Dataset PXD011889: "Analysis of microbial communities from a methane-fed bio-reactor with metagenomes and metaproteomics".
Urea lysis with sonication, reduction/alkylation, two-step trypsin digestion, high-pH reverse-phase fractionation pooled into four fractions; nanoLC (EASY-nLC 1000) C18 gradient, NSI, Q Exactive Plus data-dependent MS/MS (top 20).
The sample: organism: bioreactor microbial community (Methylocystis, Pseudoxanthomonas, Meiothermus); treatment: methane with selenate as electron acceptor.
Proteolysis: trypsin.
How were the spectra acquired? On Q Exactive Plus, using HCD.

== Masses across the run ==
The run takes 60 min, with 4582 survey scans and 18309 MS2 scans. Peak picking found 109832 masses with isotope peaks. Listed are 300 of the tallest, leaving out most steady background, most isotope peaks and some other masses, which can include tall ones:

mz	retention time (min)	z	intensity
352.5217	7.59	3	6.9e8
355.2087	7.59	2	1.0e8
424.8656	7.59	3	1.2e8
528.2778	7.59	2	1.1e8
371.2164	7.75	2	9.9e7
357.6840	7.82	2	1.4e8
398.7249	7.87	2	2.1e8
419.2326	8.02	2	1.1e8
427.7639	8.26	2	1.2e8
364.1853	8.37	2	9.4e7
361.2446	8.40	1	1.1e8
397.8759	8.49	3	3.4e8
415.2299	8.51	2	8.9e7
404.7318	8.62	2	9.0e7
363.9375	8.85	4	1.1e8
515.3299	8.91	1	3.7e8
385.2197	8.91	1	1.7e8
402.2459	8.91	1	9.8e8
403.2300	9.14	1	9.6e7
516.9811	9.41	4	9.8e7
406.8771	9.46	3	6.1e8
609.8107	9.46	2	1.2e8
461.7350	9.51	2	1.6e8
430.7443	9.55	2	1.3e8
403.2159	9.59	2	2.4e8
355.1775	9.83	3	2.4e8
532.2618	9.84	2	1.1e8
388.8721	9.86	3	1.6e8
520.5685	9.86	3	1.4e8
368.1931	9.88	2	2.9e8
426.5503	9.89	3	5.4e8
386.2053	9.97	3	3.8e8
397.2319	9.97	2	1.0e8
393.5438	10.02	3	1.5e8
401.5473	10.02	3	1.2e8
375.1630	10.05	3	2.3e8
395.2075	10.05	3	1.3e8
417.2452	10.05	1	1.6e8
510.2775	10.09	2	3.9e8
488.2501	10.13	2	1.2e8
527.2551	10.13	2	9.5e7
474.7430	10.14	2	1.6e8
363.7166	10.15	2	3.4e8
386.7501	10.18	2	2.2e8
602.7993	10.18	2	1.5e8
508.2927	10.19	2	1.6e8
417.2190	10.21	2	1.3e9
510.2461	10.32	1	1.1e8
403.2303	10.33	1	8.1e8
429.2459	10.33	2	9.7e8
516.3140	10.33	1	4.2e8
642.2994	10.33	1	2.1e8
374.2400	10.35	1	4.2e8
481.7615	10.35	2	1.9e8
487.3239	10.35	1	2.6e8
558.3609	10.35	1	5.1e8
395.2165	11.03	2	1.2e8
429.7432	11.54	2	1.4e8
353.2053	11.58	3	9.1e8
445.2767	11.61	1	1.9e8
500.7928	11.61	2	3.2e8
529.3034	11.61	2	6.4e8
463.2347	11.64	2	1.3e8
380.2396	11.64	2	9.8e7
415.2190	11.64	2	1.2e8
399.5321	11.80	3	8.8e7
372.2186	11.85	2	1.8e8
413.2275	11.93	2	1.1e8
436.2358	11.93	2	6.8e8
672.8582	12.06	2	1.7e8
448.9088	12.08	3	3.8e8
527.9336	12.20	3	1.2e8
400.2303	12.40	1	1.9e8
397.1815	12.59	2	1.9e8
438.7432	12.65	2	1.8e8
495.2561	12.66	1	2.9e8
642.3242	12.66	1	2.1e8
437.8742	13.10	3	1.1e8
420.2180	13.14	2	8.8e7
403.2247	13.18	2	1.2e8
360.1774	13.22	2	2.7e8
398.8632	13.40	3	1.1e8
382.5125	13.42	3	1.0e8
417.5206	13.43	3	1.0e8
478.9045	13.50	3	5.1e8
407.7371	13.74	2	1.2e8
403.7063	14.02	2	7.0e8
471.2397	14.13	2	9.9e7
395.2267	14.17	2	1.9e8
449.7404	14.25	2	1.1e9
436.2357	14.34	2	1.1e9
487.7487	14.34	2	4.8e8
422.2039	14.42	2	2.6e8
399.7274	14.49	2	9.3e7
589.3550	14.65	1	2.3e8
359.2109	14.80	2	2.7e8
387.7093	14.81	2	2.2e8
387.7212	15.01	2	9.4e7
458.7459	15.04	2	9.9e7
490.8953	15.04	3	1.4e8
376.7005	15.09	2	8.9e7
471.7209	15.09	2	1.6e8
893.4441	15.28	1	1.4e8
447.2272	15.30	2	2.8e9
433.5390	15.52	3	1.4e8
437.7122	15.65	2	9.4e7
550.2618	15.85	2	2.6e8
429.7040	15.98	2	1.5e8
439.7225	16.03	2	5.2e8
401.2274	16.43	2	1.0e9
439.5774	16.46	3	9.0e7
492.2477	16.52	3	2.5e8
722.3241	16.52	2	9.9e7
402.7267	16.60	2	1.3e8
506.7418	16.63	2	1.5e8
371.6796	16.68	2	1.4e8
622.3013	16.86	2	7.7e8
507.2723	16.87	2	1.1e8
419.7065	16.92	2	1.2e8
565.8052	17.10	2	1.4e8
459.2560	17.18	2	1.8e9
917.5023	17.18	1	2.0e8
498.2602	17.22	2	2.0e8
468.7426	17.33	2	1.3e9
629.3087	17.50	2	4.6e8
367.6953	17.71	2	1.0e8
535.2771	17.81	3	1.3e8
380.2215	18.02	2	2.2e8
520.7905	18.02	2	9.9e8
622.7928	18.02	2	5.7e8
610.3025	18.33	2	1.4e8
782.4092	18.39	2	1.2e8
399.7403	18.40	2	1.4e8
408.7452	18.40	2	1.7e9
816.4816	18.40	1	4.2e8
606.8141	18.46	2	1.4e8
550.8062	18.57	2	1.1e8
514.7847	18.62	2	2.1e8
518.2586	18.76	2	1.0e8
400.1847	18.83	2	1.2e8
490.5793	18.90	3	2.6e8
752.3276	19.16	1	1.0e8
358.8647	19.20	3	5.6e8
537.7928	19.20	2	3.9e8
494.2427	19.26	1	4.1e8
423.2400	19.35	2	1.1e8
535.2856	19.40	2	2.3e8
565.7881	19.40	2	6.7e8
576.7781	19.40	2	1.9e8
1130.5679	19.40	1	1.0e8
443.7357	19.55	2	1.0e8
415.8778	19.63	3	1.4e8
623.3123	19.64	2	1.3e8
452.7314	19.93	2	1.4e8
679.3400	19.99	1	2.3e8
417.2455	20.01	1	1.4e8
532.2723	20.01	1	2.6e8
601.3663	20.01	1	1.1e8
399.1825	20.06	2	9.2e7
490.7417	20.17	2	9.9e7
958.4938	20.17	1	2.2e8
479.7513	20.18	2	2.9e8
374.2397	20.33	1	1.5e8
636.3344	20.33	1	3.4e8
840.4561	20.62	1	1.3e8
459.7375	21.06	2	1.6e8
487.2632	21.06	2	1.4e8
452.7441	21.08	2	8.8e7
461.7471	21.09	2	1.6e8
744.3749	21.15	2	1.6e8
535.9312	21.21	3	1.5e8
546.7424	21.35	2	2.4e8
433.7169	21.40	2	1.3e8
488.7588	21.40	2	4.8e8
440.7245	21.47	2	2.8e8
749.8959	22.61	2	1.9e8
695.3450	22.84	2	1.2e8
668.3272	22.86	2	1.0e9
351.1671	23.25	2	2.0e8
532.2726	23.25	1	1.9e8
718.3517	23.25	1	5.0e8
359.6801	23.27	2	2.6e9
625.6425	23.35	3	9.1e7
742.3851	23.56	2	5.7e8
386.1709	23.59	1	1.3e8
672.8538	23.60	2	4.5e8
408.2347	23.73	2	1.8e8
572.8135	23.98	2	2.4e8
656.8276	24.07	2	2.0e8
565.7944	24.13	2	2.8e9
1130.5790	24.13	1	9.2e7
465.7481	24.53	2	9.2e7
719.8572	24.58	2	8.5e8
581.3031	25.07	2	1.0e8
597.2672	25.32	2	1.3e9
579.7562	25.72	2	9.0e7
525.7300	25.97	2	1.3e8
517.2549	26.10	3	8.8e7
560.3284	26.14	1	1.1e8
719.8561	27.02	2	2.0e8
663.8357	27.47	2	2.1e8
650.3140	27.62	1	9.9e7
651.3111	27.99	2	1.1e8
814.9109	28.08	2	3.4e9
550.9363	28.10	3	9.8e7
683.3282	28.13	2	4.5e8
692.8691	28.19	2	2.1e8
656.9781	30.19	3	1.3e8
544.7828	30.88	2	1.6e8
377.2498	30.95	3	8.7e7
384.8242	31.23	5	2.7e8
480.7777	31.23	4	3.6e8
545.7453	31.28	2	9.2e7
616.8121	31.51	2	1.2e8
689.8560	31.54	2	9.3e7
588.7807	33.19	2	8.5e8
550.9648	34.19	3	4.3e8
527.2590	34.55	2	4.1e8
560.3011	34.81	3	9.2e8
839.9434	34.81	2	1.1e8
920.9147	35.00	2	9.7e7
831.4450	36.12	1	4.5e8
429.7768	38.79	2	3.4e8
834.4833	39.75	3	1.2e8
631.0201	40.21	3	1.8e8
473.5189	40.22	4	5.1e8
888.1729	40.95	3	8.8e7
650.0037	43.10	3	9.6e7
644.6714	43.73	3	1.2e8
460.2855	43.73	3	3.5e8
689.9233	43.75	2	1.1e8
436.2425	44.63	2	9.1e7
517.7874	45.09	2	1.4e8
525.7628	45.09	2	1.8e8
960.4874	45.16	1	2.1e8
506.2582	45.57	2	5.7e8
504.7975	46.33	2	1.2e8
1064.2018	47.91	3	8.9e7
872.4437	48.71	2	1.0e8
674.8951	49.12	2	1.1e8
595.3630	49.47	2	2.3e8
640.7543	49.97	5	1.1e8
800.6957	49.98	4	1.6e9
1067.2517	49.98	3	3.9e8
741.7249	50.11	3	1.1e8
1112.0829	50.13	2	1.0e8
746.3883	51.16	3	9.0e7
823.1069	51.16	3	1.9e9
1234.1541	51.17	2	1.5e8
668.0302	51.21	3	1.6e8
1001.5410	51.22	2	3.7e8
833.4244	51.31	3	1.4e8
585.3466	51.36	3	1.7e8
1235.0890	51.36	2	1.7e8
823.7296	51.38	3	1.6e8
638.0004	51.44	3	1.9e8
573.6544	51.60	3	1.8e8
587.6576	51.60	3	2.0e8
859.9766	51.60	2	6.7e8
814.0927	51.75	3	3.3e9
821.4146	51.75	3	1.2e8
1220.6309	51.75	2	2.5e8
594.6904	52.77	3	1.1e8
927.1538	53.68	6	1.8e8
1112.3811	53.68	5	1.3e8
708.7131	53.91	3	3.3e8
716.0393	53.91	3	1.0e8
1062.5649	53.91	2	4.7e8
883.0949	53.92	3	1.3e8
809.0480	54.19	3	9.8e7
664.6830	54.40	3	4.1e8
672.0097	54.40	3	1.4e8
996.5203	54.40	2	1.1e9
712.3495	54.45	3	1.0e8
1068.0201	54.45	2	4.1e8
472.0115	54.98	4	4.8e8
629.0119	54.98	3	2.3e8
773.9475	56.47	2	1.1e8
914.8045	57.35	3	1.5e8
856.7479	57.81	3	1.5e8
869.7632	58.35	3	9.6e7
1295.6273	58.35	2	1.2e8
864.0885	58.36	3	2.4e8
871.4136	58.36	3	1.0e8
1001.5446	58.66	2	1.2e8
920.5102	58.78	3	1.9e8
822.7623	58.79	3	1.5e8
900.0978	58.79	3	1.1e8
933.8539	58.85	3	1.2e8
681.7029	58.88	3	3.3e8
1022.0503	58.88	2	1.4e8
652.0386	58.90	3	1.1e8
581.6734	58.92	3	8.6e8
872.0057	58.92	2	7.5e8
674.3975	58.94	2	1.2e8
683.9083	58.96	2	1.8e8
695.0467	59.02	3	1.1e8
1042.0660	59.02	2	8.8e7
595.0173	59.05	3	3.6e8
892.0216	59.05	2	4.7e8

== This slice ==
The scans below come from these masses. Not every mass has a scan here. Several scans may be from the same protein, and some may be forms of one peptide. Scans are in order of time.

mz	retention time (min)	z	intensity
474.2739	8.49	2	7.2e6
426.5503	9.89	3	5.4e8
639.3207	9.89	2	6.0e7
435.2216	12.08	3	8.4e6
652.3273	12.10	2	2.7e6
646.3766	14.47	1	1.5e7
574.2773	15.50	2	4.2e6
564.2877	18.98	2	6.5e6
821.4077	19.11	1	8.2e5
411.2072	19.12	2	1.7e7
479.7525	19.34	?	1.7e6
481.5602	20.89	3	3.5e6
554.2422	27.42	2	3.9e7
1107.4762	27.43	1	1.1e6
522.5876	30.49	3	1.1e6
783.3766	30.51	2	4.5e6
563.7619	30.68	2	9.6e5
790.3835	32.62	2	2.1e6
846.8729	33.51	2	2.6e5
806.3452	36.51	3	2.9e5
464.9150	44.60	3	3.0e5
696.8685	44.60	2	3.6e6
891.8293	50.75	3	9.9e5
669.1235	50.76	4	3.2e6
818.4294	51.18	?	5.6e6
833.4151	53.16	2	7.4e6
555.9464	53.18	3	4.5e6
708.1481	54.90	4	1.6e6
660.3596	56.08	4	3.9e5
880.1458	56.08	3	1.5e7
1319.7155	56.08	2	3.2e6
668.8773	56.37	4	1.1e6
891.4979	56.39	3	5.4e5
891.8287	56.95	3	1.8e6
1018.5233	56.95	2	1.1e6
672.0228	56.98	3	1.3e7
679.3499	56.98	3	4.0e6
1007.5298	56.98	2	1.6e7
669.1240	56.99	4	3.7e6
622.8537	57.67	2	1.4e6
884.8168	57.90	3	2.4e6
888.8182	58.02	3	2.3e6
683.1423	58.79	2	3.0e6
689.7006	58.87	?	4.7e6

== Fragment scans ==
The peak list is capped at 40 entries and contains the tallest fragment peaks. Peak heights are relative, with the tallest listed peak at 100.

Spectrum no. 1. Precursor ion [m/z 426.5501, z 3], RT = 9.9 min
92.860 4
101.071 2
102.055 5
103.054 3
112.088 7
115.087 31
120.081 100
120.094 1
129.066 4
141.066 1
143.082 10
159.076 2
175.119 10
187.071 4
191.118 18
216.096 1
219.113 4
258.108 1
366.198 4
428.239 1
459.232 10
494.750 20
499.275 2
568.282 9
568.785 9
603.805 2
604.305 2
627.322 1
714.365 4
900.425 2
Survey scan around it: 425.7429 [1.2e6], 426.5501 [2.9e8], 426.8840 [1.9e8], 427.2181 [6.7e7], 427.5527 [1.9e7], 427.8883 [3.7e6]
Peaks accounted for: 175.119 = y1, 366.198 = y6(2+), 459.232 = y8(2+), 494.750 = y9(2+), 568.282 = y10(2+), 603.805 = y11(2+), 143.082 = b2, 428.239 = y3-17, 499.275 = y4-17, 714.365 = y6-17, 900.425 = y8-17, 115.087 = a2, 129.066 = int(AG), 159.076 = int(GE-28), 187.071 = int(GE), 191.118 = int(AF-28), 216.096 = int(SQ), 219.113 = int(AF), 258.108 = int(AGE), 101.071 = immonium Q, 102.055 = immonium E, 112.088 = immonium R-17, 120.081 = immonium F, 568.785 = y10(2+) iso1, 604.305 = y11(2+) iso1
Interpretation: AAFAGESQANRR (prob. 99%)

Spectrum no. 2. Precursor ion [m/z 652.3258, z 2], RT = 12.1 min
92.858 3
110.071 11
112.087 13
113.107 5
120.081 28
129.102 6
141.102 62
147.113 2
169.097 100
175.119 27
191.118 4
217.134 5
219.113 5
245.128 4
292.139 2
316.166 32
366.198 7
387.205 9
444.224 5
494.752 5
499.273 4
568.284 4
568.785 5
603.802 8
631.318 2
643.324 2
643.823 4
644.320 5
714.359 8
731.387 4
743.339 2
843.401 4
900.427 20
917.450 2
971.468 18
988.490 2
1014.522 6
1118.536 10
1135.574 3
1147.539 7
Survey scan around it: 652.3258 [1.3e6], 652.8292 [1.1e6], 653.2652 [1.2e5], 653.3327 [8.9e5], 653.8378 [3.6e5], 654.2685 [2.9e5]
Compared with scan 1, the neutral mass is about 26.01 Da heavier. The peaks in common include scan 1's y1, y6(2+), y9(2+), y10(2+) and y11(2+).
Peaks accounted for: 175.119 = y1, 731.387 = y6, 366.198 = y6(2+), 917.450 = y8, 988.490 = y9, 494.752 = y9(2+), 568.284 = y10(2+), 603.802 = y11(2+), 169.097 = b2, 316.166 = b3, 387.205 = b4, 444.224 = b5, 499.273 = y4-17, 714.359 = y6-17, 843.401 = y7-17, 900.427 = y8-17, 971.468 = y9-17, 1118.536 = y10-17, 141.102 = a2, 643.324 = prec-18(2+), 643.823 = prec-17(2+), 191.118 = int(AF-28), 219.113 = int(AF), 112.087 = immonium R-17, 120.081 = immonium F, 568.785 = y10(2+) iso1, 644.320 = prec-17(2+) iso1
Interpretation: (+26.02)-AAFAGESQANRR (prob. 90%)

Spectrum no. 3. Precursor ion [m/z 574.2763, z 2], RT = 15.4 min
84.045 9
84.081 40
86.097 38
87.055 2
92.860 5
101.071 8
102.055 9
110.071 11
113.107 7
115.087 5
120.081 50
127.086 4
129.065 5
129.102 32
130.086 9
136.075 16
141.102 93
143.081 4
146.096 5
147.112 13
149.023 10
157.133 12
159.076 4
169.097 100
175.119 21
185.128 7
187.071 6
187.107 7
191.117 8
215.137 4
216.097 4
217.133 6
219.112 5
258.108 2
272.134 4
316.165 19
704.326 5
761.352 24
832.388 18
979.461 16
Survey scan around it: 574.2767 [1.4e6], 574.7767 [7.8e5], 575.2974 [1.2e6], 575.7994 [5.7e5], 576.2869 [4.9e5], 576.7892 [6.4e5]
Against scan 2, this peptide measures about 156.10 Da lighter. Shared peaks include that scan's b2, b3 and y1. Shifted by that mass: scan 2's y8 to 761.352 (y7 here), y9 to 832.388 (y8 here).
Peaks accounted for: 175.119 = y1, 704.326 = y6, 761.352 = y7, 832.388 = y8, 979.461 = y9, 169.097 = b2, 316.165 = b3, 272.134 = y2-17, 141.102 = a2, 129.065 = int(AG), 159.076 = int(GE-28), 187.071 = int(GE), 191.117 = int(AF-28), 216.097 = int(SQ), 219.112 = int(AF), 258.108 = int(AGE), 84.045 = immonium E-18, 87.055 = immonium N, 101.071 = immonium Q, 102.055 = immonium E, 120.081 = immonium F
Interpretation: (+26.02)-AAFAGESQANR (prob. 85%); alternatively another sequence or form (prob. 15%)

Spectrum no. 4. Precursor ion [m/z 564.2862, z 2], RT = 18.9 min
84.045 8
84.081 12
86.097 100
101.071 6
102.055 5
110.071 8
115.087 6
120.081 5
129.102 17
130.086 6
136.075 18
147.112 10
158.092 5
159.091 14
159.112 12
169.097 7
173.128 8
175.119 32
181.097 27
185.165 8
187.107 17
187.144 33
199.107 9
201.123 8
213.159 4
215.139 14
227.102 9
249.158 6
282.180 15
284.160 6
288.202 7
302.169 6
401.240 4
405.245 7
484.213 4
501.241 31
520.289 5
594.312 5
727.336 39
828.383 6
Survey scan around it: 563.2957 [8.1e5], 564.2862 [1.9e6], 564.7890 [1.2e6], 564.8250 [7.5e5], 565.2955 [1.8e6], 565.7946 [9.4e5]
Peaks accounted for: 175.119 = y1, 501.241 = y5, 727.336 = y7, 828.383 = y8, 187.107 = b2, 401.240 = b4, 158.092 = y1-17, 484.213 = y5-17, 169.097 = b2-18, 282.180 = b3-18, 159.112 = a2, 173.128 = int(SL-28), 181.097 = int(TP-18), 187.144 = int(LT-28), 199.107 = int(TP), 201.123 = int(SL), 215.139 = int(LT), 227.102 = int(PE), 284.160 = int(SLT-18), 302.169 = int(SLT), 84.045 = immonium E-18, 86.097 = immonium L/I, 102.055 = immonium E
Interpretation: VSLTPEPGGDR (prob. 99%)

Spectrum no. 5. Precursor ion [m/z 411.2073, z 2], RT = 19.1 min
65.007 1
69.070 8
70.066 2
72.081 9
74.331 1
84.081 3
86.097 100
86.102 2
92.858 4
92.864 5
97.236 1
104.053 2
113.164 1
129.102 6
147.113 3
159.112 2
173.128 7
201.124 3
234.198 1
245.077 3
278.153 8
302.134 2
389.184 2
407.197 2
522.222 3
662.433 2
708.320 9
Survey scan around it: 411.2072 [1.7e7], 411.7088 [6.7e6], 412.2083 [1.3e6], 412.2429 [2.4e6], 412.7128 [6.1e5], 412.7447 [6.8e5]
Peaks accounted for: 147.113 = y1, 278.153 = y2, 407.197 = y3, 522.222 = y4, 708.320 = y6, 201.124 = b2, 129.102 = y1-18, 389.184 = y3-18, 173.128 = a2, 245.077 = int(DE), 302.134 = int(SVD), 72.081 = immonium V, 84.081 = immonium K-17, 86.097 = immonium L/I, 104.053 = immonium M
Interpretation: ISVDEMK (prob. 99%)

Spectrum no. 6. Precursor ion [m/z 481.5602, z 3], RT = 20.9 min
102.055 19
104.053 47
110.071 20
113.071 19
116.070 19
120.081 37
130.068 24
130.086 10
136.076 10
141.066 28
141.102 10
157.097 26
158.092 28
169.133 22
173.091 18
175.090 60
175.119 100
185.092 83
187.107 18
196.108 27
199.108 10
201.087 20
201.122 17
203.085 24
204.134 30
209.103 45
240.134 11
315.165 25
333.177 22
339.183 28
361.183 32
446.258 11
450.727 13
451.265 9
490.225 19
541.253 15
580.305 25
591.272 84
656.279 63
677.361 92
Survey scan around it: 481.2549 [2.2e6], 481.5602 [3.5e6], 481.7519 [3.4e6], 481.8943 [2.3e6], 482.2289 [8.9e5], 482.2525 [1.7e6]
Peaks accounted for: 175.119 = y1, 361.183 = y3, 490.225 = y4, 591.272 = y5, 209.103 = b2, 541.253 = b6, 656.279 = b7, 158.092 = y1-17, 102.055 = immonium E, 110.071 = immonium H, 120.081 = immonium F
Interpretation: AHGGAFDPVTEADR (prob. 99%)

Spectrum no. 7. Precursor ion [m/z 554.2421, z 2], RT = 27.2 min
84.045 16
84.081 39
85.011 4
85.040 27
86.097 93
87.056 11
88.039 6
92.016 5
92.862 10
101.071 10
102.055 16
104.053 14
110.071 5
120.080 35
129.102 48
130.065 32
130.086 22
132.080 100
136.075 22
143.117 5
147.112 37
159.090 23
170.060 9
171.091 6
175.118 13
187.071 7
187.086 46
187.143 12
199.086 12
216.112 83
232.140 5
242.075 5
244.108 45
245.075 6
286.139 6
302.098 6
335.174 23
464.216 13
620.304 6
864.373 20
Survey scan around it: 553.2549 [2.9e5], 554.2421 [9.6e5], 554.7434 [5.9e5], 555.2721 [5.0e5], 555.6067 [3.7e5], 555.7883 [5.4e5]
Peaks accounted for: 147.112 = y1, 335.174 = y3, 464.216 = y4, 620.304 = y6, 864.373 = y8, 244.108 = b2, 129.102 = y1-18, 130.086 = y1-17, 216.112 = a2, 286.139 = int(EGV), 302.098 = int(DEG), 84.045 = immonium E-18, 84.081 = immonium K-17, 88.039 = immonium D, 102.055 = immonium E, 104.053 = immonium M, 159.090 = immonium W
Interpretation: GWDEGVEGMK (prob. 99%)

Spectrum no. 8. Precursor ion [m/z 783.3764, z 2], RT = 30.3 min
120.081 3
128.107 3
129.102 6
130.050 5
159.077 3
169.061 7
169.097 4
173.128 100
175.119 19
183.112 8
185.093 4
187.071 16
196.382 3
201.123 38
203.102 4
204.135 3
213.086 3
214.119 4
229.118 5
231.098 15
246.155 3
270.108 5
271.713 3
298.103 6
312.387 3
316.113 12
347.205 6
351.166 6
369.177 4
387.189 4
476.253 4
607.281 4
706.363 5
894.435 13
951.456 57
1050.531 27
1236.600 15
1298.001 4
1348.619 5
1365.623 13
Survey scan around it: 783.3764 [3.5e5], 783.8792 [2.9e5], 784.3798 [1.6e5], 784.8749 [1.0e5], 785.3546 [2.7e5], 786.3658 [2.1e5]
Peaks accounted for: 175.119 = y1, 246.155 = y2, 347.205 = y3, 476.253 = y4, 607.281 = y5, 706.363 = y6, 894.435 = y8, 951.456 = y9, 1050.531 = y10, 1236.600 = y12, 1365.623 = y13, 201.123 = b2, 387.189 = b4, 1348.619 = y13-17, 183.112 = b2-18, 369.177 = b4-18, 173.128 = a2, 159.077 = int(EG-28), 169.061 = int(EG-18), 187.071 = int(EG), 203.102 = int(ET-28), 213.086 = int(ET-18), 229.118 = int(VE), 231.098 = int(ET), 298.103 = int(EGE-18), 316.113 = int(EGE)
Interpretation: TVEGEVGSTVMETAR (prob. 99%)

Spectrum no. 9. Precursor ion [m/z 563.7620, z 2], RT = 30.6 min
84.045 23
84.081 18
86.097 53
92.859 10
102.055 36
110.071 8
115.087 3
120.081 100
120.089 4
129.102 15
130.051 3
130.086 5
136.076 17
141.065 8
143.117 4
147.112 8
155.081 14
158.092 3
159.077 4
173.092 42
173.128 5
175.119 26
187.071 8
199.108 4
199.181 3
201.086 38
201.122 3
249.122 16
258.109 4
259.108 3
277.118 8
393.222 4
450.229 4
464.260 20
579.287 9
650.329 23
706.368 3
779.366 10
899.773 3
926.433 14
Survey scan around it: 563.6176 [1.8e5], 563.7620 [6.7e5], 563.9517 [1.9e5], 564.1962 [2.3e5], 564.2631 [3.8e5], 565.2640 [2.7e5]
Peaks accounted for: 175.119 = y1, 393.222 = y3, 464.260 = y4, 579.287 = y5, 650.329 = y6, 779.366 = y7, 926.433 = y8, 201.086 = b2, 158.092 = y1-17, 173.092 = a2, 159.077 = int(AD-28), 187.071 = int(AD), 249.122 = int(EF-28), 258.109 = int(ADA), 259.108 = int(EF-18), 277.118 = int(EF), 84.045 = immonium E-18, 102.055 = immonium E, 120.081 = immonium F
Interpretation: AEFEADAFAR (prob. 99%)

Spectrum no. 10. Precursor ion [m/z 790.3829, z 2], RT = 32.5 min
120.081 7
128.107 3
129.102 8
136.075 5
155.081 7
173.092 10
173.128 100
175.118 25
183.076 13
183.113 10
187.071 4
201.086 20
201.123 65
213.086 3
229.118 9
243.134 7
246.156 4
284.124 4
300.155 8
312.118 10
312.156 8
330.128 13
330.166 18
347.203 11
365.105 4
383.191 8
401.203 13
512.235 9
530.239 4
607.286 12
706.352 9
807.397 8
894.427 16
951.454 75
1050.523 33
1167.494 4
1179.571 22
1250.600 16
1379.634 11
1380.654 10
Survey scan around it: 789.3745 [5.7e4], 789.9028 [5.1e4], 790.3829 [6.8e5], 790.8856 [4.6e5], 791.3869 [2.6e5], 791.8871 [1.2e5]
Peaks accounted for: nothing assigned
Interpretation: not identified

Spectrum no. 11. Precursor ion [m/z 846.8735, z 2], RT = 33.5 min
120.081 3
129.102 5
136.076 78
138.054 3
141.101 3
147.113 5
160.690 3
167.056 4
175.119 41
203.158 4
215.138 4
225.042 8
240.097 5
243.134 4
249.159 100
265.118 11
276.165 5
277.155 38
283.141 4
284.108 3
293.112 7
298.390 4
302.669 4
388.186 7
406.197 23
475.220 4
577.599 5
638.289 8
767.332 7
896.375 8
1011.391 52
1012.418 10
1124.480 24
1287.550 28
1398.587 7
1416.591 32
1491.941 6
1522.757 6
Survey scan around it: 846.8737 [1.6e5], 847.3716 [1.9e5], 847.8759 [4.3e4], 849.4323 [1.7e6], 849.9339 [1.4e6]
Peaks accounted for: 175.119 = y1, 638.289 = y5, 767.332 = y6, 896.375 = y7, 1124.480 = y9, 1287.550 = y10, 1416.591 = y11, 277.155 = b2, 406.197 = b3, 1398.587 = y11-18, 388.186 = b3-18, 249.159 = a2, 215.138 = int(IE-28), 243.134 = int(IE), 265.118 = int(EY-28), 293.112 = int(EY), 136.076 = immonium Y
Interpretation: YIEYIDEEYNADR (prob. 99%)

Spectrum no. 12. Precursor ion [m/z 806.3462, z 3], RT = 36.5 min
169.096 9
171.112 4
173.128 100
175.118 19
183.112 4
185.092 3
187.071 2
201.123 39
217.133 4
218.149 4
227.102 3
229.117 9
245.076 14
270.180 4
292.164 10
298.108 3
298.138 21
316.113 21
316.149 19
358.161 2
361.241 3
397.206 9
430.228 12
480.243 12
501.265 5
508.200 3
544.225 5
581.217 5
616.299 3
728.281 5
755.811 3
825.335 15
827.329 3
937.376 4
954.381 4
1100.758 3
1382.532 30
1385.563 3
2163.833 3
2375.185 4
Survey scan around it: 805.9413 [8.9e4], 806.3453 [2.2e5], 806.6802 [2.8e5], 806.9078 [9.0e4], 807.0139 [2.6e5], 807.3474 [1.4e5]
Peaks accounted for: 175.118 = y1, 581.217 = y4, 728.281 = y5, 825.335 = y6, 954.381 = y7, 1382.532 = y11, 755.811 = y12(2+), 201.123 = b2, 316.149 = b3, 183.112 = b2-18, 298.138 = b3-18, 173.128 = a2, 185.092 = int(PS), 227.102 = int(EP), 229.117 = int(DL), 245.076 = int(ED), 292.164 = int(YK), 316.113 = int(AED)
Interpretation: TVDLAEDYKPSEDEPFMC(+57.02)DR (prob. 90%)

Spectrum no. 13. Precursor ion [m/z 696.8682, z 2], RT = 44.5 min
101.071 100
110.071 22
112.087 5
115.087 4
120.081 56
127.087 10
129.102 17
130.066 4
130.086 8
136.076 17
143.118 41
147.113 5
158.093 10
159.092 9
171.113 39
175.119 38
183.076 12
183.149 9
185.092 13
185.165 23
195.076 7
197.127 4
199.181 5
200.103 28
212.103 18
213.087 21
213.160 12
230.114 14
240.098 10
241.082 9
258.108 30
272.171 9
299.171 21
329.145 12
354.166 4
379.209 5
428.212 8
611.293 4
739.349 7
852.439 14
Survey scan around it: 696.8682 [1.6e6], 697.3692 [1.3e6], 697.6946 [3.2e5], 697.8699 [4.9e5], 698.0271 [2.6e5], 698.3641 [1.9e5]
Peaks accounted for: 175.119 = y1, 379.209 = y3, 611.293 = y5, 739.349 = y6, 852.439 = y7, 171.113 = b2, 299.171 = b3, 428.212 = b4, 158.093 = y1-17, 143.118 = a2, 329.145 = int(AQE), 101.071 = immonium Q, 112.087 = immonium R-17, 120.081 = immonium F
Interpretation: VAQEILQTMGFR (prob. 99%)

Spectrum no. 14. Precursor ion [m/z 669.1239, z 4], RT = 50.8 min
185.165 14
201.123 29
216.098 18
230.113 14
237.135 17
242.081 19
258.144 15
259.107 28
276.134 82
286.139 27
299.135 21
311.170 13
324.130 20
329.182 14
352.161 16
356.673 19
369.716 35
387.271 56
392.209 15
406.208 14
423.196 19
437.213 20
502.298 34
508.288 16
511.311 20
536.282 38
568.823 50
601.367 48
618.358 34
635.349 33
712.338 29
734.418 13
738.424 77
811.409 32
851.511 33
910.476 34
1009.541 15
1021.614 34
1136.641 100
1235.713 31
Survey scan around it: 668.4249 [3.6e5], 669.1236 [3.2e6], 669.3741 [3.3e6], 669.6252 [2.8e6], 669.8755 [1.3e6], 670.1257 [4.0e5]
Peaks accounted for: 387.271 = y3, 502.298 = y4, 601.367 = y5, 738.424 = y6, 369.716 = y6(2+), 851.511 = y7, 1021.614 = y9, 511.311 = y9(2+), 1136.641 = y10, 568.823 = y10(2+), 1235.713 = y11, 618.358 = y11(2+), 276.134 = b2, 712.338 = b6, 356.673 = b6(2+), 811.409 = b7, 406.208 = b7(2+), 910.476 = b8, 1009.541 = b9, 259.107 = b2-17, 201.123 = int(VT), 216.098 = int(GAS), 230.113 = int(TGA), 237.135 = int(HV), 258.144 = int(VTG), 286.139 = int(N(+0.98)GL), 324.130 = int(ADH), 329.182 = int(VTGA), 352.161 = int(DHV), 423.196 = int(ADHV), 437.213 = int(LADH)
Interpretation: FQLADHVVVTGASLVN(+0.98)GLLHVDLVR (prob. 99%)

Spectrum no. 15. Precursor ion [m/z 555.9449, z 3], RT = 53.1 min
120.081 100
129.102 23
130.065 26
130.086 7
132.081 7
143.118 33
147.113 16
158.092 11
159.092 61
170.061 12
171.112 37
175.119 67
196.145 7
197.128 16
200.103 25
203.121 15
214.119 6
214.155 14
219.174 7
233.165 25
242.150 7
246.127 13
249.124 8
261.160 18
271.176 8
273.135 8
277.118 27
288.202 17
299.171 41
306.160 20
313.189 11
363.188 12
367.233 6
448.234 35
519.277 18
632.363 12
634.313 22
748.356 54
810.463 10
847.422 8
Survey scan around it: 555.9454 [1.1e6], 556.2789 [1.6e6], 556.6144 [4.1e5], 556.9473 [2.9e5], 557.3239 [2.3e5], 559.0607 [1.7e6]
Peaks accounted for: 175.119 = y1, 288.202 = y2, 448.234 = y3, 634.313 = y4, 748.356 = y5, 847.422 = y6, 171.112 = b2, 299.171 = b3, 158.092 = y1-17, 143.118 = a2, 271.176 = a3, 200.103 = int(AQ), 214.119 = int(VN), 214.155 = int(QL-28), 233.165 = int(LF-28), 242.150 = int(QL), 249.124 = int(FE-28), 261.160 = int(LF), 277.118 = int(FE), 313.189 = int(AQL), 120.081 = immonium F, 159.092 = immonium W
Interpretation: VAQLFEMVNWC(+57.02)IR (prob. 99%)

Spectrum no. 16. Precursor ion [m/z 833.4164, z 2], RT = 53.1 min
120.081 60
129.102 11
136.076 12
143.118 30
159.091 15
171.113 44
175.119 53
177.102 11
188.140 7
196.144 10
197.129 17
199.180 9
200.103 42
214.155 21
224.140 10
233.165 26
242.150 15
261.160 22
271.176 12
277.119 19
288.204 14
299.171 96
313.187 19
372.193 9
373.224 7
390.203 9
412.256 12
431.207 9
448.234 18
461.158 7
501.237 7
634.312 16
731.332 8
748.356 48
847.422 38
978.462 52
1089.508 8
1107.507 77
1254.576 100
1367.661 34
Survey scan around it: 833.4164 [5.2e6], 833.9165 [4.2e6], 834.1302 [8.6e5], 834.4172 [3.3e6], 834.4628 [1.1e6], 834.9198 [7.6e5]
The same neutral mass as scan 15, at another charge and at about the same time. Shared peaks include scan 15's b2, b3, y1, y2, y3, y4, y5 and y6.
Peaks accounted for: 175.119 = y1, 288.204 = y2, 448.234 = y3, 634.312 = y4, 748.356 = y5, 847.422 = y6, 978.462 = y7, 1107.507 = y8, 1254.576 = y9, 1367.661 = y10, 171.113 = b2, 299.171 = b3, 412.256 = b4, 431.207 = y3-17, 731.332 = y5-17, 143.118 = a2, 271.176 = a3, 200.103 = int(AQ), 214.155 = int(QL-28), 233.165 = int(LF-28), 242.150 = int(QL), 261.160 = int(LF), 277.119 = int(FE), 313.187 = int(AQL), 372.193 = int(LFE-18), 390.203 = int(LFE), 461.158 = int(NWC(+57.02)), 120.081 = immonium F, 159.091 = immonium W
Interpretation: VAQLFEMVNWC(+57.02)IR (prob. 99%)

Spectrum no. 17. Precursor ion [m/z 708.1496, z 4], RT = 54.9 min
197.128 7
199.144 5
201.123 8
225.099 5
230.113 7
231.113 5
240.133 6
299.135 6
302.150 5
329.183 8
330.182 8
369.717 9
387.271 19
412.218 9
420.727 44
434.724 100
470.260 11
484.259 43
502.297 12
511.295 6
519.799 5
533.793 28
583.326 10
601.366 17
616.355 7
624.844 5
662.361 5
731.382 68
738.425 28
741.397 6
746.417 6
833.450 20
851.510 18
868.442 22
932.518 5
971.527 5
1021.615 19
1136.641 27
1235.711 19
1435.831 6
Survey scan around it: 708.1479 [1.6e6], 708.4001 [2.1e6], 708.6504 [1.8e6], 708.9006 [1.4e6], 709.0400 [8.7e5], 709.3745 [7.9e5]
Against scan 14, this peptide measures about 156.10 Da heavier. The peaks in common include that scan's y4, y5, y6, y6(2+), y7, y9, y10 and y11. Shifted by that mass, divided by the ion's charge: scan 14's b6 to 868.442 (b7 here), b6(2+) to 434.724 (b7(2+) here), b7(2+) to 484.259 (b8(2+) here).
Peaks accounted for: 387.271 = y3, 502.297 = y4, 601.366 = y5, 738.425 = y6, 369.717 = y6(2+), 851.510 = y7, 1021.615 = y9, 1136.641 = y10, 1235.711 = y11, 1435.831 = y13, 616.355 = b5, 731.382 = b6, 868.442 = b7, 434.724 = b7(2+), 484.259 = b8(2+), 533.793 = b9(2+), 583.326 = b10(2+), 662.361 = b12(2+), 741.397 = b14(2+), 624.844 = b11-18(2+), 199.144 = int(VV), 201.123 = int(VT), 230.113 = int(TGA), 329.183 = int(VTGA)
Interpretation: RFQLADHVVVTGASLVN(+0.98)GLLHVDLVR (prob. 99%)

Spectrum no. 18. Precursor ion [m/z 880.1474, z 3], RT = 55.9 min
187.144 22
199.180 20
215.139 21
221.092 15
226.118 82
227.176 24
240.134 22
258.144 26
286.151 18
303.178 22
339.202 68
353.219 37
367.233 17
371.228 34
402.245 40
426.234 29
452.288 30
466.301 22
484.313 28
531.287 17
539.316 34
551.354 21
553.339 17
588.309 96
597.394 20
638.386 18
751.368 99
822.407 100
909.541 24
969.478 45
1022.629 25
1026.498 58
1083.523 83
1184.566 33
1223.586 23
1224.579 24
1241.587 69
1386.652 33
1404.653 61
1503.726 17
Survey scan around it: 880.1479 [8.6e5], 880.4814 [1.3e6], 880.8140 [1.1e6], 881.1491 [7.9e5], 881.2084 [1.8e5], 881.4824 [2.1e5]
Peaks accounted for: 303.178 = y2, 402.245 = y3, 531.287 = y4, 588.309 = y5, 751.368 = y6, 822.407 = y7, 969.478 = y8, 1026.498 = y9, 1083.523 = y10, 1184.566 = y11, 1241.587 = y12, 1404.653 = y13, 1503.726 = y14, 371.228 = b4, 484.313 = b5, 597.394 = b6, 909.541 = b9, 1022.629 = b10, 286.151 = y2-17, 1223.586 = y12-18, 1386.652 = y13-18, 353.219 = b4-18, 466.301 = b5-18, 187.144 = int(IT-28), 199.180 = int(LL-28), 215.139 = int(IT), 221.092 = int(YG), 226.118 = int(PQ), 227.176 = int(LL), 339.202 = int(PQL), 426.234 = int(LSPQ), 452.288 = int(PQLL), 551.354 = int(PQLLV), 1224.579 = y12-18 iso1
Interpretation: VGITLLSPQLLVYGTGGFAYGEVQR (prob. 98%)

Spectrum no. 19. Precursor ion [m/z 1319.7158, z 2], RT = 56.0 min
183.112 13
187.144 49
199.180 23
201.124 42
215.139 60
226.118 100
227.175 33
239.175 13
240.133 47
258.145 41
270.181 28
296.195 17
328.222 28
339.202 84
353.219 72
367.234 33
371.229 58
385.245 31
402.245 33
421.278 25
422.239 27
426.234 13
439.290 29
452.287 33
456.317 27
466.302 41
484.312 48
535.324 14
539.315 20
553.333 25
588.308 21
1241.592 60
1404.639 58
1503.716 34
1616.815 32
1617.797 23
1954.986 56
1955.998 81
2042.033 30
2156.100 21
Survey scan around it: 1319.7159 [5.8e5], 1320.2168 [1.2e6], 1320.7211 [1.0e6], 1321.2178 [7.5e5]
The same neutral mass as scan 18, in a different charge state and at about the same time. Shared peaks include that scan's b4, b5, y3, y5, y12, y13 and y14.
Peaks accounted for: 402.245 = y3, 588.308 = y5, 1241.592 = y12, 1404.639 = y13, 1503.716 = y14, 1616.815 = y15, 1954.986 = y18, 2042.033 = y19, 270.181 = b3, 371.229 = b4, 484.312 = b5, 353.219 = b4-18, 466.302 = b5-18, 456.317 = a5, 328.222 = int(ITL), 339.202 = int(PQL), 385.245 = int(GITL), 426.234 = int(LSPQ), 452.287 = int(PQLL), 1955.998 = y18 iso1
Interpretation: VGITLLSPQLLVYGTGGFAYGEVQR (prob. 90%)

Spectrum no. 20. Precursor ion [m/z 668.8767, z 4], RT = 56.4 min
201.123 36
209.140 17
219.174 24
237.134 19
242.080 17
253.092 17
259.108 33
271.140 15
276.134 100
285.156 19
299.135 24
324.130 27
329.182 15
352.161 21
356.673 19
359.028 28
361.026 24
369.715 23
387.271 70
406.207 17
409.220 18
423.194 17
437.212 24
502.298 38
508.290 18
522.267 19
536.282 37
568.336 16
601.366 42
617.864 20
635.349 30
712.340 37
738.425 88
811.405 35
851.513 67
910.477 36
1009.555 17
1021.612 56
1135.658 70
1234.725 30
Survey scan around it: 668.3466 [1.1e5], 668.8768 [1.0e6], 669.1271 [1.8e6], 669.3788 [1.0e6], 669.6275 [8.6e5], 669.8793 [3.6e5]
Relative to scan 14, this peptide measures about 0.99 Da lighter. The peaks in common include scan 14's b9, y3, y4, y5, y6, y6(2+), y7 and y9. Moved by the same mass, divided by the ion's charge: that scan's y10 to 1135.658, y10(2+) to 568.336, y11 to 1234.725, y11(2+) to 617.864.
Peaks accounted for: 387.271 = y3, 502.298 = y4, 601.366 = y5, 738.425 = y6, 369.715 = y6(2+), 851.513 = y7, 1021.612 = y9, 1135.658 = y10, 568.336 = y10(2+), 1234.725 = y11, 617.864 = y11(2+), 276.134 = b2, 712.340 = b6, 356.673 = b6(2+), 811.405 = b7, 406.207 = b7(2+), 910.477 = b8, 1009.555 = b9, 259.108 = b2-17, 201.123 = int(VT), 209.140 = int(HV-28), 237.134 = int(HV), 253.092 = int(DH), 271.140 = int(VNG), 285.156 = int(NGL), 324.130 = int(ADH), 329.182 = int(VTGA), 352.161 = int(DHV), 437.212 = int(LADH)
Interpretation: FQLADHVVVTGASLVNGLLHVDLVR (prob. 99%)

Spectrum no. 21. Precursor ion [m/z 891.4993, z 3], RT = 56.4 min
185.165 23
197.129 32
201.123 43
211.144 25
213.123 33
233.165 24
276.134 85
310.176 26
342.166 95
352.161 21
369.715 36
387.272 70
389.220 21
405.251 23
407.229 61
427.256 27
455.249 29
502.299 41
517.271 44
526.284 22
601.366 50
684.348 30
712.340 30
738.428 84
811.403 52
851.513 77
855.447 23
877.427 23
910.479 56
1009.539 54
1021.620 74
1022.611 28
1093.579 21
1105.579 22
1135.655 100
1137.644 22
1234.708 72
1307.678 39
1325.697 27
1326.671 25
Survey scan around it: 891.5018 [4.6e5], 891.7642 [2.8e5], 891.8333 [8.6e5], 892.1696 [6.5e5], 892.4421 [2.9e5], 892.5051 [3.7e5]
The same neutral mass as scan 20, in a different charge state and at about the same time. Shared peaks include that scan's y4, y5, y6, y6(2+), y7, y9, y10 and y11.
Peaks accounted for: 387.272 = y3, 502.299 = y4, 601.366 = y5, 738.428 = y6, 369.715 = y6(2+), 851.513 = y7, 1021.620 = y9, 1135.655 = y10, 1234.708 = y11, 276.134 = b2, 389.220 = b3, 712.340 = b6, 811.403 = b7, 910.479 = b8, 1009.539 = b9, 1325.697 = b13, 1093.579 = b10-17, 1307.678 = b13-18, 684.348 = a6, 201.123 = int(VT), 352.161 = int(DHV), 427.256 = int(VDLV)
Interpretation: FQLADHVVVTGASLVNGLLHVDLVR (prob. 99%)

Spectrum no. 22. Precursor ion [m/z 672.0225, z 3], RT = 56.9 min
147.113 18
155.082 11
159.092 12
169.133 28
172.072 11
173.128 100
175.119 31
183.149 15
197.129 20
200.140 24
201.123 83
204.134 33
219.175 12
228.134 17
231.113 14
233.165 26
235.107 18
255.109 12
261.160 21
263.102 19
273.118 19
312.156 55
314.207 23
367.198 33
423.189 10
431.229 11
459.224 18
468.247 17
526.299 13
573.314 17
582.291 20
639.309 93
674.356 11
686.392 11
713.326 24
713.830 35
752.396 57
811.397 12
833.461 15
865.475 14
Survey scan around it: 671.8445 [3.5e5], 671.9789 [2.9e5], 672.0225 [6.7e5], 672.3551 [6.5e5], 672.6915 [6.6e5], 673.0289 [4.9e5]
Peaks accounted for: 147.113 = y1, 204.134 = y2, 367.198 = y3, 468.247 = y4, 582.291 = y5, 639.309 = y6, 752.396 = y7, 865.475 = y8, 201.123 = b2, 314.207 = b3, 173.128 = a2, 169.133 = int(PV-28), 172.072 = int(GN), 197.129 = int(PV), 233.165 = int(LF-28), 235.107 = int(DF-28), 255.109 = int(GNT-18), 261.160 = int(LF), 263.102 = int(DF), 273.118 = int(GNT), 312.156 = int(PVD), 459.224 = int(PVDF)
Interpretation: SLLFTEPVDFLIGNTYGK (prob. 99%)

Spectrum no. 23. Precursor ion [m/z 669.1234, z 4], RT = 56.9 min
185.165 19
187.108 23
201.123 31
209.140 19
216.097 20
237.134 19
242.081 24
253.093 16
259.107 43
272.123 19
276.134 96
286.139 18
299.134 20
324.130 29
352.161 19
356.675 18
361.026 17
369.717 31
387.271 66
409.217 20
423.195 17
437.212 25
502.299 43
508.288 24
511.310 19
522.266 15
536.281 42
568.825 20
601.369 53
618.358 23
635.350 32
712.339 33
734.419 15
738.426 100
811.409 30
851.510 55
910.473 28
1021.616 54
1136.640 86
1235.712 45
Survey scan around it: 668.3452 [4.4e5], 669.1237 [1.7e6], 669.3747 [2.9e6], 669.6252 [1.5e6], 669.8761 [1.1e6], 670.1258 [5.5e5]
Same precursor as scan 14, but 6 min later. Shared peaks include that scan's y6(2+), y7, y9, y9(2+), y10, y10(2+), y11 and y11(2+).
Peaks accounted for: 387.271 = y3, 502.299 = y4, 601.369 = y5, 738.426 = y6, 369.717 = y6(2+), 851.510 = y7, 1021.616 = y9, 511.310 = y9(2+), 1136.640 = y10, 568.825 = y10(2+), 1235.712 = y11, 618.358 = y11(2+), 276.134 = b2, 712.339 = b6, 356.675 = b6(2+), 811.409 = b7, 910.473 = b8, 259.107 = b2-17, 201.123 = int(VT), 209.140 = int(HV-28), 216.097 = int(GAS), 237.134 = int(HV), 253.093 = int(DH), 272.123 = int(VN(+0.98)G), 286.139 = int(N(+0.98)GL), 324.130 = int(ADH), 352.161 = int(DHV), 423.195 = int(ADHV), 437.212 = int(LADH)
Interpretation: FQLADHVVVTGASLVN(+0.98)GLLHVDLVR (prob. 99%)

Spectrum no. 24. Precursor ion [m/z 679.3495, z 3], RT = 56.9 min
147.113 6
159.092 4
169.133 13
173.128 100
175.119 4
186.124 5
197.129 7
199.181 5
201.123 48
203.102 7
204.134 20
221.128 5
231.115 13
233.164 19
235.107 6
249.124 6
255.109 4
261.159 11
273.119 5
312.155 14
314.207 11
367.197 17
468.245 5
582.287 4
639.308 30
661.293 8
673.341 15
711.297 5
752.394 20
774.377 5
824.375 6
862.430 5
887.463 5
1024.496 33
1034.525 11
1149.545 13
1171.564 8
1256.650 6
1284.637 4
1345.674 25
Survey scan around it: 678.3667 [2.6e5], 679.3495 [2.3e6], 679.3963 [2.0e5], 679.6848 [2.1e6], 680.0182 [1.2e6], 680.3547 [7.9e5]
Compared with scan 22, the neutral mass is about 21.98 Da heavier. Shared peaks include scan 22's b3, y1, y2, y3, y4, y5, y6 and y7.
Peaks accounted for: 147.113 = y1, 204.134 = y2, 367.197 = y3, 468.245 = y4, 582.287 = y5, 639.308 = y6, 752.394 = y7, 1149.545 = y10, 1345.674 = y12, 673.341 = y12(2+), 201.123 = b2, 314.207 = b3, 1024.496 = b9, 1171.564 = b10, 1284.637 = b11, 186.124 = y2-18, 173.128 = a2, 1256.650 = a11, 169.133 = int(PV-28), 197.129 = int(PV), 221.128 = int(FT-28), 231.115 = int(FT-18), 233.164 = int(LF-28), 249.124 = int(FT), 255.109 = int(GNT-18), 261.159 = int(LF), 273.119 = int(GNT)
Interpretation: SLLFTEPVDFLIGNTYGK with a sodium ion in place of a proton (+21.982 Da) (unlocalised) (prob. 90%)

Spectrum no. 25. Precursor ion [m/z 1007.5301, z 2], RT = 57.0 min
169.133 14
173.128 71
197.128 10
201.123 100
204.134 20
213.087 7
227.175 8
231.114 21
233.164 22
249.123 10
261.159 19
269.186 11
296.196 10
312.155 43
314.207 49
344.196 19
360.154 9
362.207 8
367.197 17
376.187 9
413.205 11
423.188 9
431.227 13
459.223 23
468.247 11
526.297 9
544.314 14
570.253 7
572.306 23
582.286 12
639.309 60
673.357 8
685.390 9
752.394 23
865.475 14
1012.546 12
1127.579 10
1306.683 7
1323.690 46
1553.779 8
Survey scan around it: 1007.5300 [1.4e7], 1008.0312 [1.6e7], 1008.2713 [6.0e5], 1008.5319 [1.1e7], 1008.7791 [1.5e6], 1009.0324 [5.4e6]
The same neutral mass as scan 22, at another charge and at about the same time. Recurring here: that scan's b3, y2, y3, y4, y5, y6, y7 and y8.
Peaks accounted for: 204.134 = y2, 367.197 = y3, 468.247 = y4, 582.286 = y5, 639.309 = y6, 752.394 = y7, 865.475 = y8, 1012.546 = y9, 1127.579 = y10, 1323.690 = y12, 1553.779 = y14, 201.123 = b2, 314.207 = b3, 296.196 = b3-18, 544.314 = b5-18, 673.357 = b6-18, 173.128 = a2, 169.133 = int(PV-28), 197.128 = int(PV), 227.175 = int(LL), 231.114 = int(FT-18), 233.164 = int(LF-28), 249.123 = int(FT), 261.159 = int(LF), 312.155 = int(PVD), 344.196 = int(LFT-18), 362.207 = int(LFT), 376.187 = int(DFL), 459.223 = int(PVDF), 572.306 = int(PVDFL), 685.390 = int(PVDFLI)
Interpretation: SLLFTEPVDFLIGNTYGK (prob. 99%)

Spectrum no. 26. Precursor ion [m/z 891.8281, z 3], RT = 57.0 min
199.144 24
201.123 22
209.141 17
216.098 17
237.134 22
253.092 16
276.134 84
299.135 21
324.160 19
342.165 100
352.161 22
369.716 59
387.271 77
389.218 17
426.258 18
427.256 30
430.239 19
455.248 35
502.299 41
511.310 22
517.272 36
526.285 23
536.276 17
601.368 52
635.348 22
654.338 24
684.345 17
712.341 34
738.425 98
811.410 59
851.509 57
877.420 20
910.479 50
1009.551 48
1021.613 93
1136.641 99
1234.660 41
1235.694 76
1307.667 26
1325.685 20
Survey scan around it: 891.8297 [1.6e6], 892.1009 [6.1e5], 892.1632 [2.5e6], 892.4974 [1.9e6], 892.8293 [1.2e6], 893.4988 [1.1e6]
Same neutral mass as scan 23, in a different charge state and at about the same time. The peaks in common include scan 23's y4, y5, y6, y6(2+), y7, y9, y9(2+) and y10.
Peaks accounted for: 387.271 = y3, 502.299 = y4, 601.368 = y5, 738.425 = y6, 369.716 = y6(2+), 851.509 = y7, 426.258 = y7(2+), 1021.613 = y9, 511.310 = y9(2+), 1136.641 = y10, 276.134 = b2, 389.218 = b3, 712.341 = b6, 811.410 = b7, 910.479 = b8, 1009.551 = b9, 1325.685 = b13, 1307.667 = b13-18, 654.338 = b13-18(2+), 684.345 = a6, 199.144 = int(VV), 201.123 = int(VT), 209.141 = int(HV-28), 216.098 = int(GAS), 237.134 = int(HV), 253.092 = int(DH), 352.161 = int(DHV), 427.256 = int(VDLV)
Interpretation: FQLADHVVVTGASLVN(+0.98)GLLHVDLVR (prob. 99%)

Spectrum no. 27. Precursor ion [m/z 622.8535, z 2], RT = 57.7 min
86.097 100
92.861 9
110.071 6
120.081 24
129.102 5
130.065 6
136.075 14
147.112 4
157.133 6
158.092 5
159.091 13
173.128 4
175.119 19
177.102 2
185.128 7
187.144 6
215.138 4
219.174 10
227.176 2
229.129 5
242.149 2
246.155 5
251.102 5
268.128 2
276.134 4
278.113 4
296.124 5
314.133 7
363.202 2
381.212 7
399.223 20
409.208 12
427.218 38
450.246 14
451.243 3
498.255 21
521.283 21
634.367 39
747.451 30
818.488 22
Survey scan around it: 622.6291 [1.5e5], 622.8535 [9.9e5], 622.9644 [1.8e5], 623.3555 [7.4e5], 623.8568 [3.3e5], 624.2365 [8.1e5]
Peaks accounted for: 175.119 = y1, 246.155 = y2, 450.246 = y4, 521.283 = y5, 634.367 = y6, 747.451 = y7, 818.488 = y8, 314.133 = b3, 427.218 = b4, 498.255 = b5, 158.092 = y1-17, 229.129 = y2-17, 296.124 = b3-18, 409.208 = b4-18, 399.223 = a4, 157.133 = int(LA-28), 185.128 = int(LA), 187.144 = int(TL-28), 215.138 = int(TL), 227.176 = int(IL), 242.149 = int(LAG), 276.134 = int(AGF), 86.097 = immonium L/I, 120.081 = immonium F
Interpretation: (-17.03)-QTTLAILAGFAR (prob. 99%)

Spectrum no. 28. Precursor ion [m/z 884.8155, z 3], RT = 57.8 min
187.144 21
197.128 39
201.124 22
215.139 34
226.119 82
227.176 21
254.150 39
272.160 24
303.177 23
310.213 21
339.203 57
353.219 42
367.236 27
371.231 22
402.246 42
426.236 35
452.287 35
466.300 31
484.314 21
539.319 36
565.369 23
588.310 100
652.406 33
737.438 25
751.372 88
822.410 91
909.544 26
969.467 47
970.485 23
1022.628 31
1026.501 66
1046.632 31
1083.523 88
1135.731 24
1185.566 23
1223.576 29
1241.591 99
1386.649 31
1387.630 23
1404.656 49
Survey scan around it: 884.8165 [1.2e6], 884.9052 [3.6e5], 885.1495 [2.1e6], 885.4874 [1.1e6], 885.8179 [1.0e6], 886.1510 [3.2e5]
Peaks accounted for: nothing assigned
Interpretation: not identified

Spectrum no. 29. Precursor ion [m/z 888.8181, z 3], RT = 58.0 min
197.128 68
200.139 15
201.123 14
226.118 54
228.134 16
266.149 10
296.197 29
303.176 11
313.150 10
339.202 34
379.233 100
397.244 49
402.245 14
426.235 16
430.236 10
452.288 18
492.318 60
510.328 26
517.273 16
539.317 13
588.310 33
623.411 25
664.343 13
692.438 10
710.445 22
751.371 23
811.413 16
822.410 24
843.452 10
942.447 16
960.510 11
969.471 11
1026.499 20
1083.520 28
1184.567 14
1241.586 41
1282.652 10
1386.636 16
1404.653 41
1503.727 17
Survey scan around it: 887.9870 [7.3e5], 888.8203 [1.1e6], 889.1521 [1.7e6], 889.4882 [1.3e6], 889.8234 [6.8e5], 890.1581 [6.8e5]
Against scan 18, the neutral mass is about 26.01 Da heavier. The peaks in common include scan 18's y7, y8, y9, y10, y11, y12, y13 and y14. Moved by the same mass: scan 18's b4 to 397.244, b5 to 510.328, b6 to 623.411.
Peaks accounted for: 303.176 = y2, 402.245 = y3, 266.149 = y4(2+), 588.310 = y5, 751.371 = y6, 822.410 = y7, 969.471 = y8, 1026.499 = y9, 1083.520 = y10, 1184.567 = y11, 1241.586 = y12, 1404.653 = y13, 1503.727 = y14, 296.197 = b3, 397.244 = b4, 510.328 = b5, 623.411 = b6, 710.445 = b7, 1386.636 = y13-18, 379.233 = b4-18, 492.318 = b5-18, 692.438 = b7-18, 200.139 = int(VQ-28), 201.123 = int(LS), 226.118 = int(PQ), 228.134 = int(VQ), 313.150 = int(SPQ), 339.202 = int(PQL), 426.235 = int(LSPQ), 452.288 = int(PQLL)
Interpretation: (+26.02)-VGITLLSPQLLVYGTGGFAYGEVQR (prob. 90%)

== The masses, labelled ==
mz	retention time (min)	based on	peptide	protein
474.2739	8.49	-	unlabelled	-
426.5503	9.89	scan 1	AAFAGESQANRR	Rubrerythrin (A0A9W6LRX2)
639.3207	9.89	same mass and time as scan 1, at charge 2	AAFAGESQANRR	Rubrerythrin (A0A9W6LRX2)
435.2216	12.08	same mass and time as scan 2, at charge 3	(+26.02)-AAFAGESQANRR	Rubrerythrin (A0A9W6LRX2)
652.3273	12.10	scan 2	(+26.02)-AAFAGESQANRR	Rubrerythrin (A0A9W6LRX2)
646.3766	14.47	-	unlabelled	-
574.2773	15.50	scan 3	(+26.02)-AAFAGESQANR	Rubrerythrin (A0A9W6LRX2)
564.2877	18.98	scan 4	VSLTPEPGGDR	ispG
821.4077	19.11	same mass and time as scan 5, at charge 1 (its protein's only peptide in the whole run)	ISVDEMK	Aspartate/glutamate/uridylate kinase domain-containing protein (A0A9W6GXZ3) (rests on one peptide)
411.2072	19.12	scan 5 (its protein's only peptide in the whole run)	ISVDEMK	Aspartate/glutamate/uridylate kinase domain-containing protein (A0A9W6GXZ3) (rests on one peptide)
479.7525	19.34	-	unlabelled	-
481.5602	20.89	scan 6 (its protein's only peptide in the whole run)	AHGGAFDPVTEADR	Histidinol-phosphatase (A0A9W6LSB1) (rests on one peptide)
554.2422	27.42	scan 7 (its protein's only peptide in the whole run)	GWDEGVEGMK	Peptidyl-prolyl cis-trans isomerase (A0ABX6EHS9) (rests on one peptide)
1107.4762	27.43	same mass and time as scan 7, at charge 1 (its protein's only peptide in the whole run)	GWDEGVEGMK	Peptidyl-prolyl cis-trans isomerase (A0ABX6EHS9) (rests on one peptide)
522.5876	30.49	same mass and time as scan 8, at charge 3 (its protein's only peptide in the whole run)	TVEGEVGSTVMETAR	fdx (rests on one peptide)
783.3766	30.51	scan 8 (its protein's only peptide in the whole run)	TVEGEVGSTVMETAR	fdx (rests on one peptide)
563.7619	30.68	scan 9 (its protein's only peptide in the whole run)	AEFEADAFAR	M48 family metallopeptidase (A0ABX6EGT1) (rests on one peptide)
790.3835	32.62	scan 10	unlabelled	-
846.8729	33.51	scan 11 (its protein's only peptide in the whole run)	YIEYIDEEYNADR	speD (rests on one peptide)
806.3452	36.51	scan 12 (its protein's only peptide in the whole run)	TVDLAEDYKPSEDEPFMC(+57.02)DR	dksA (rests on one peptide)
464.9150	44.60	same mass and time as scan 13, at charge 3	VAQEILQTMGFR	ispG
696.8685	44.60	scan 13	VAQEILQTMGFR	ispG
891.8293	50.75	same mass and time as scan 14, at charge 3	FQLADHVVVTGASLVN(+0.98)GLLHVDLVR	Hsp20 family protein (A0ABX6EN77)
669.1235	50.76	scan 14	FQLADHVVVTGASLVN(+0.98)GLLHVDLVR	Hsp20 family protein (A0ABX6EN77)
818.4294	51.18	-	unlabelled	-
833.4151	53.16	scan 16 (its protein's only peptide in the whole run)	VAQLFEMVNWC(+57.02)IR	Cytochrome C (A0ABX6EMV4) (rests on one peptide)
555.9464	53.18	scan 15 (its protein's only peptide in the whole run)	VAQLFEMVNWC(+57.02)IR	Cytochrome C (A0ABX6EMV4) (rests on one peptide)
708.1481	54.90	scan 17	RFQLADHVVVTGASLVN(+0.98)GLLHVDLVR	Hsp20 family protein (A0ABX6EN77)
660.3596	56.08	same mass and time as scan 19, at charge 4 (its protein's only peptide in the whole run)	VGITLLSPQLLVYGTGGFAYGEVQR	Porin family protein (A0A3G8MAI7) (rests on one peptide)
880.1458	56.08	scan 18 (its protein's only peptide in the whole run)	VGITLLSPQLLVYGTGGFAYGEVQR	Porin family protein (A0A3G8MAI7) (rests on one peptide)
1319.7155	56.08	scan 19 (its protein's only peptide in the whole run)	VGITLLSPQLLVYGTGGFAYGEVQR	Porin family protein (A0A3G8MAI7) (rests on one peptide)
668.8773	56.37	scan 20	FQLADHVVVTGASLVNGLLHVDLVR	Hsp20 family protein (A0ABX6EN77)
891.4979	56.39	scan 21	FQLADHVVVTGASLVNGLLHVDLVR	Hsp20 family protein (A0ABX6EN77)
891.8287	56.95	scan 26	FQLADHVVVTGASLVN(+0.98)GLLHVDLVR	Hsp20 family protein (A0ABX6EN77)
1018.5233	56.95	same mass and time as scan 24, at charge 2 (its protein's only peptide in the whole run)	SLLFTEPVDFLIGNTYGK plus a sodium ion in place of a proton (+21.982 Da), site not determined	a variant or close relative of nifK (rests on one peptide)
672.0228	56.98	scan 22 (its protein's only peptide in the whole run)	SLLFTEPVDFLIGNTYGK	a variant or close relative of nifK (rests on one peptide)
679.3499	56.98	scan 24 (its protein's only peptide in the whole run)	SLLFTEPVDFLIGNTYGK, carrying a sodium ion in place of a proton (+21.982 Da) at an undetermined site	a variant or close relative of nifK (rests on one peptide)
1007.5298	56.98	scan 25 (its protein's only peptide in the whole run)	SLLFTEPVDFLIGNTYGK	a variant or close relative of nifK (rests on one peptide)
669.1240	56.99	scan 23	FQLADHVVVTGASLVN(+0.98)GLLHVDLVR	Hsp20 family protein (A0ABX6EN77)
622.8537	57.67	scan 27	(-17.03)-QTTLAILAGFAR	Cobaltochelatase subunit CobS (A0A9W6GQT1)
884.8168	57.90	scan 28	unlabelled	-
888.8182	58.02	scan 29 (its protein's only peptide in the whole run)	(+26.02)-VGITLLSPQLLVYGTGGFAYGEVQR	Porin family protein (A0A3G8MAI7) (rests on one peptide)
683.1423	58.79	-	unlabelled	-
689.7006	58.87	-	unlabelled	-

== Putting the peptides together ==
- Scans 1, 2 and 3: 2 peptides of Rubrerythrin (LMG27198_17310, A0A9W6LRX2, Methylocystis echinoides). These scans cover residues 15-26 of its 139 residues.
- Scans 4 and 13: 2 peptides of 4-hydroxy-3-methylbut-2-en-1-yl diphosphate synthase (flavodoxin) (ispG, A0A9W6GR36, Methylocystis echinoides). These scans cover residues 280-290 and 296-307 of its 431 residues.
- Scans 14, 17, 20, 21, 23 and 26: 2 peptides of Hsp20 family protein (F7D13_15550, A0ABX6EN77, Methylocystis rosea). These scans cover residues 101-126 of its 154 residues.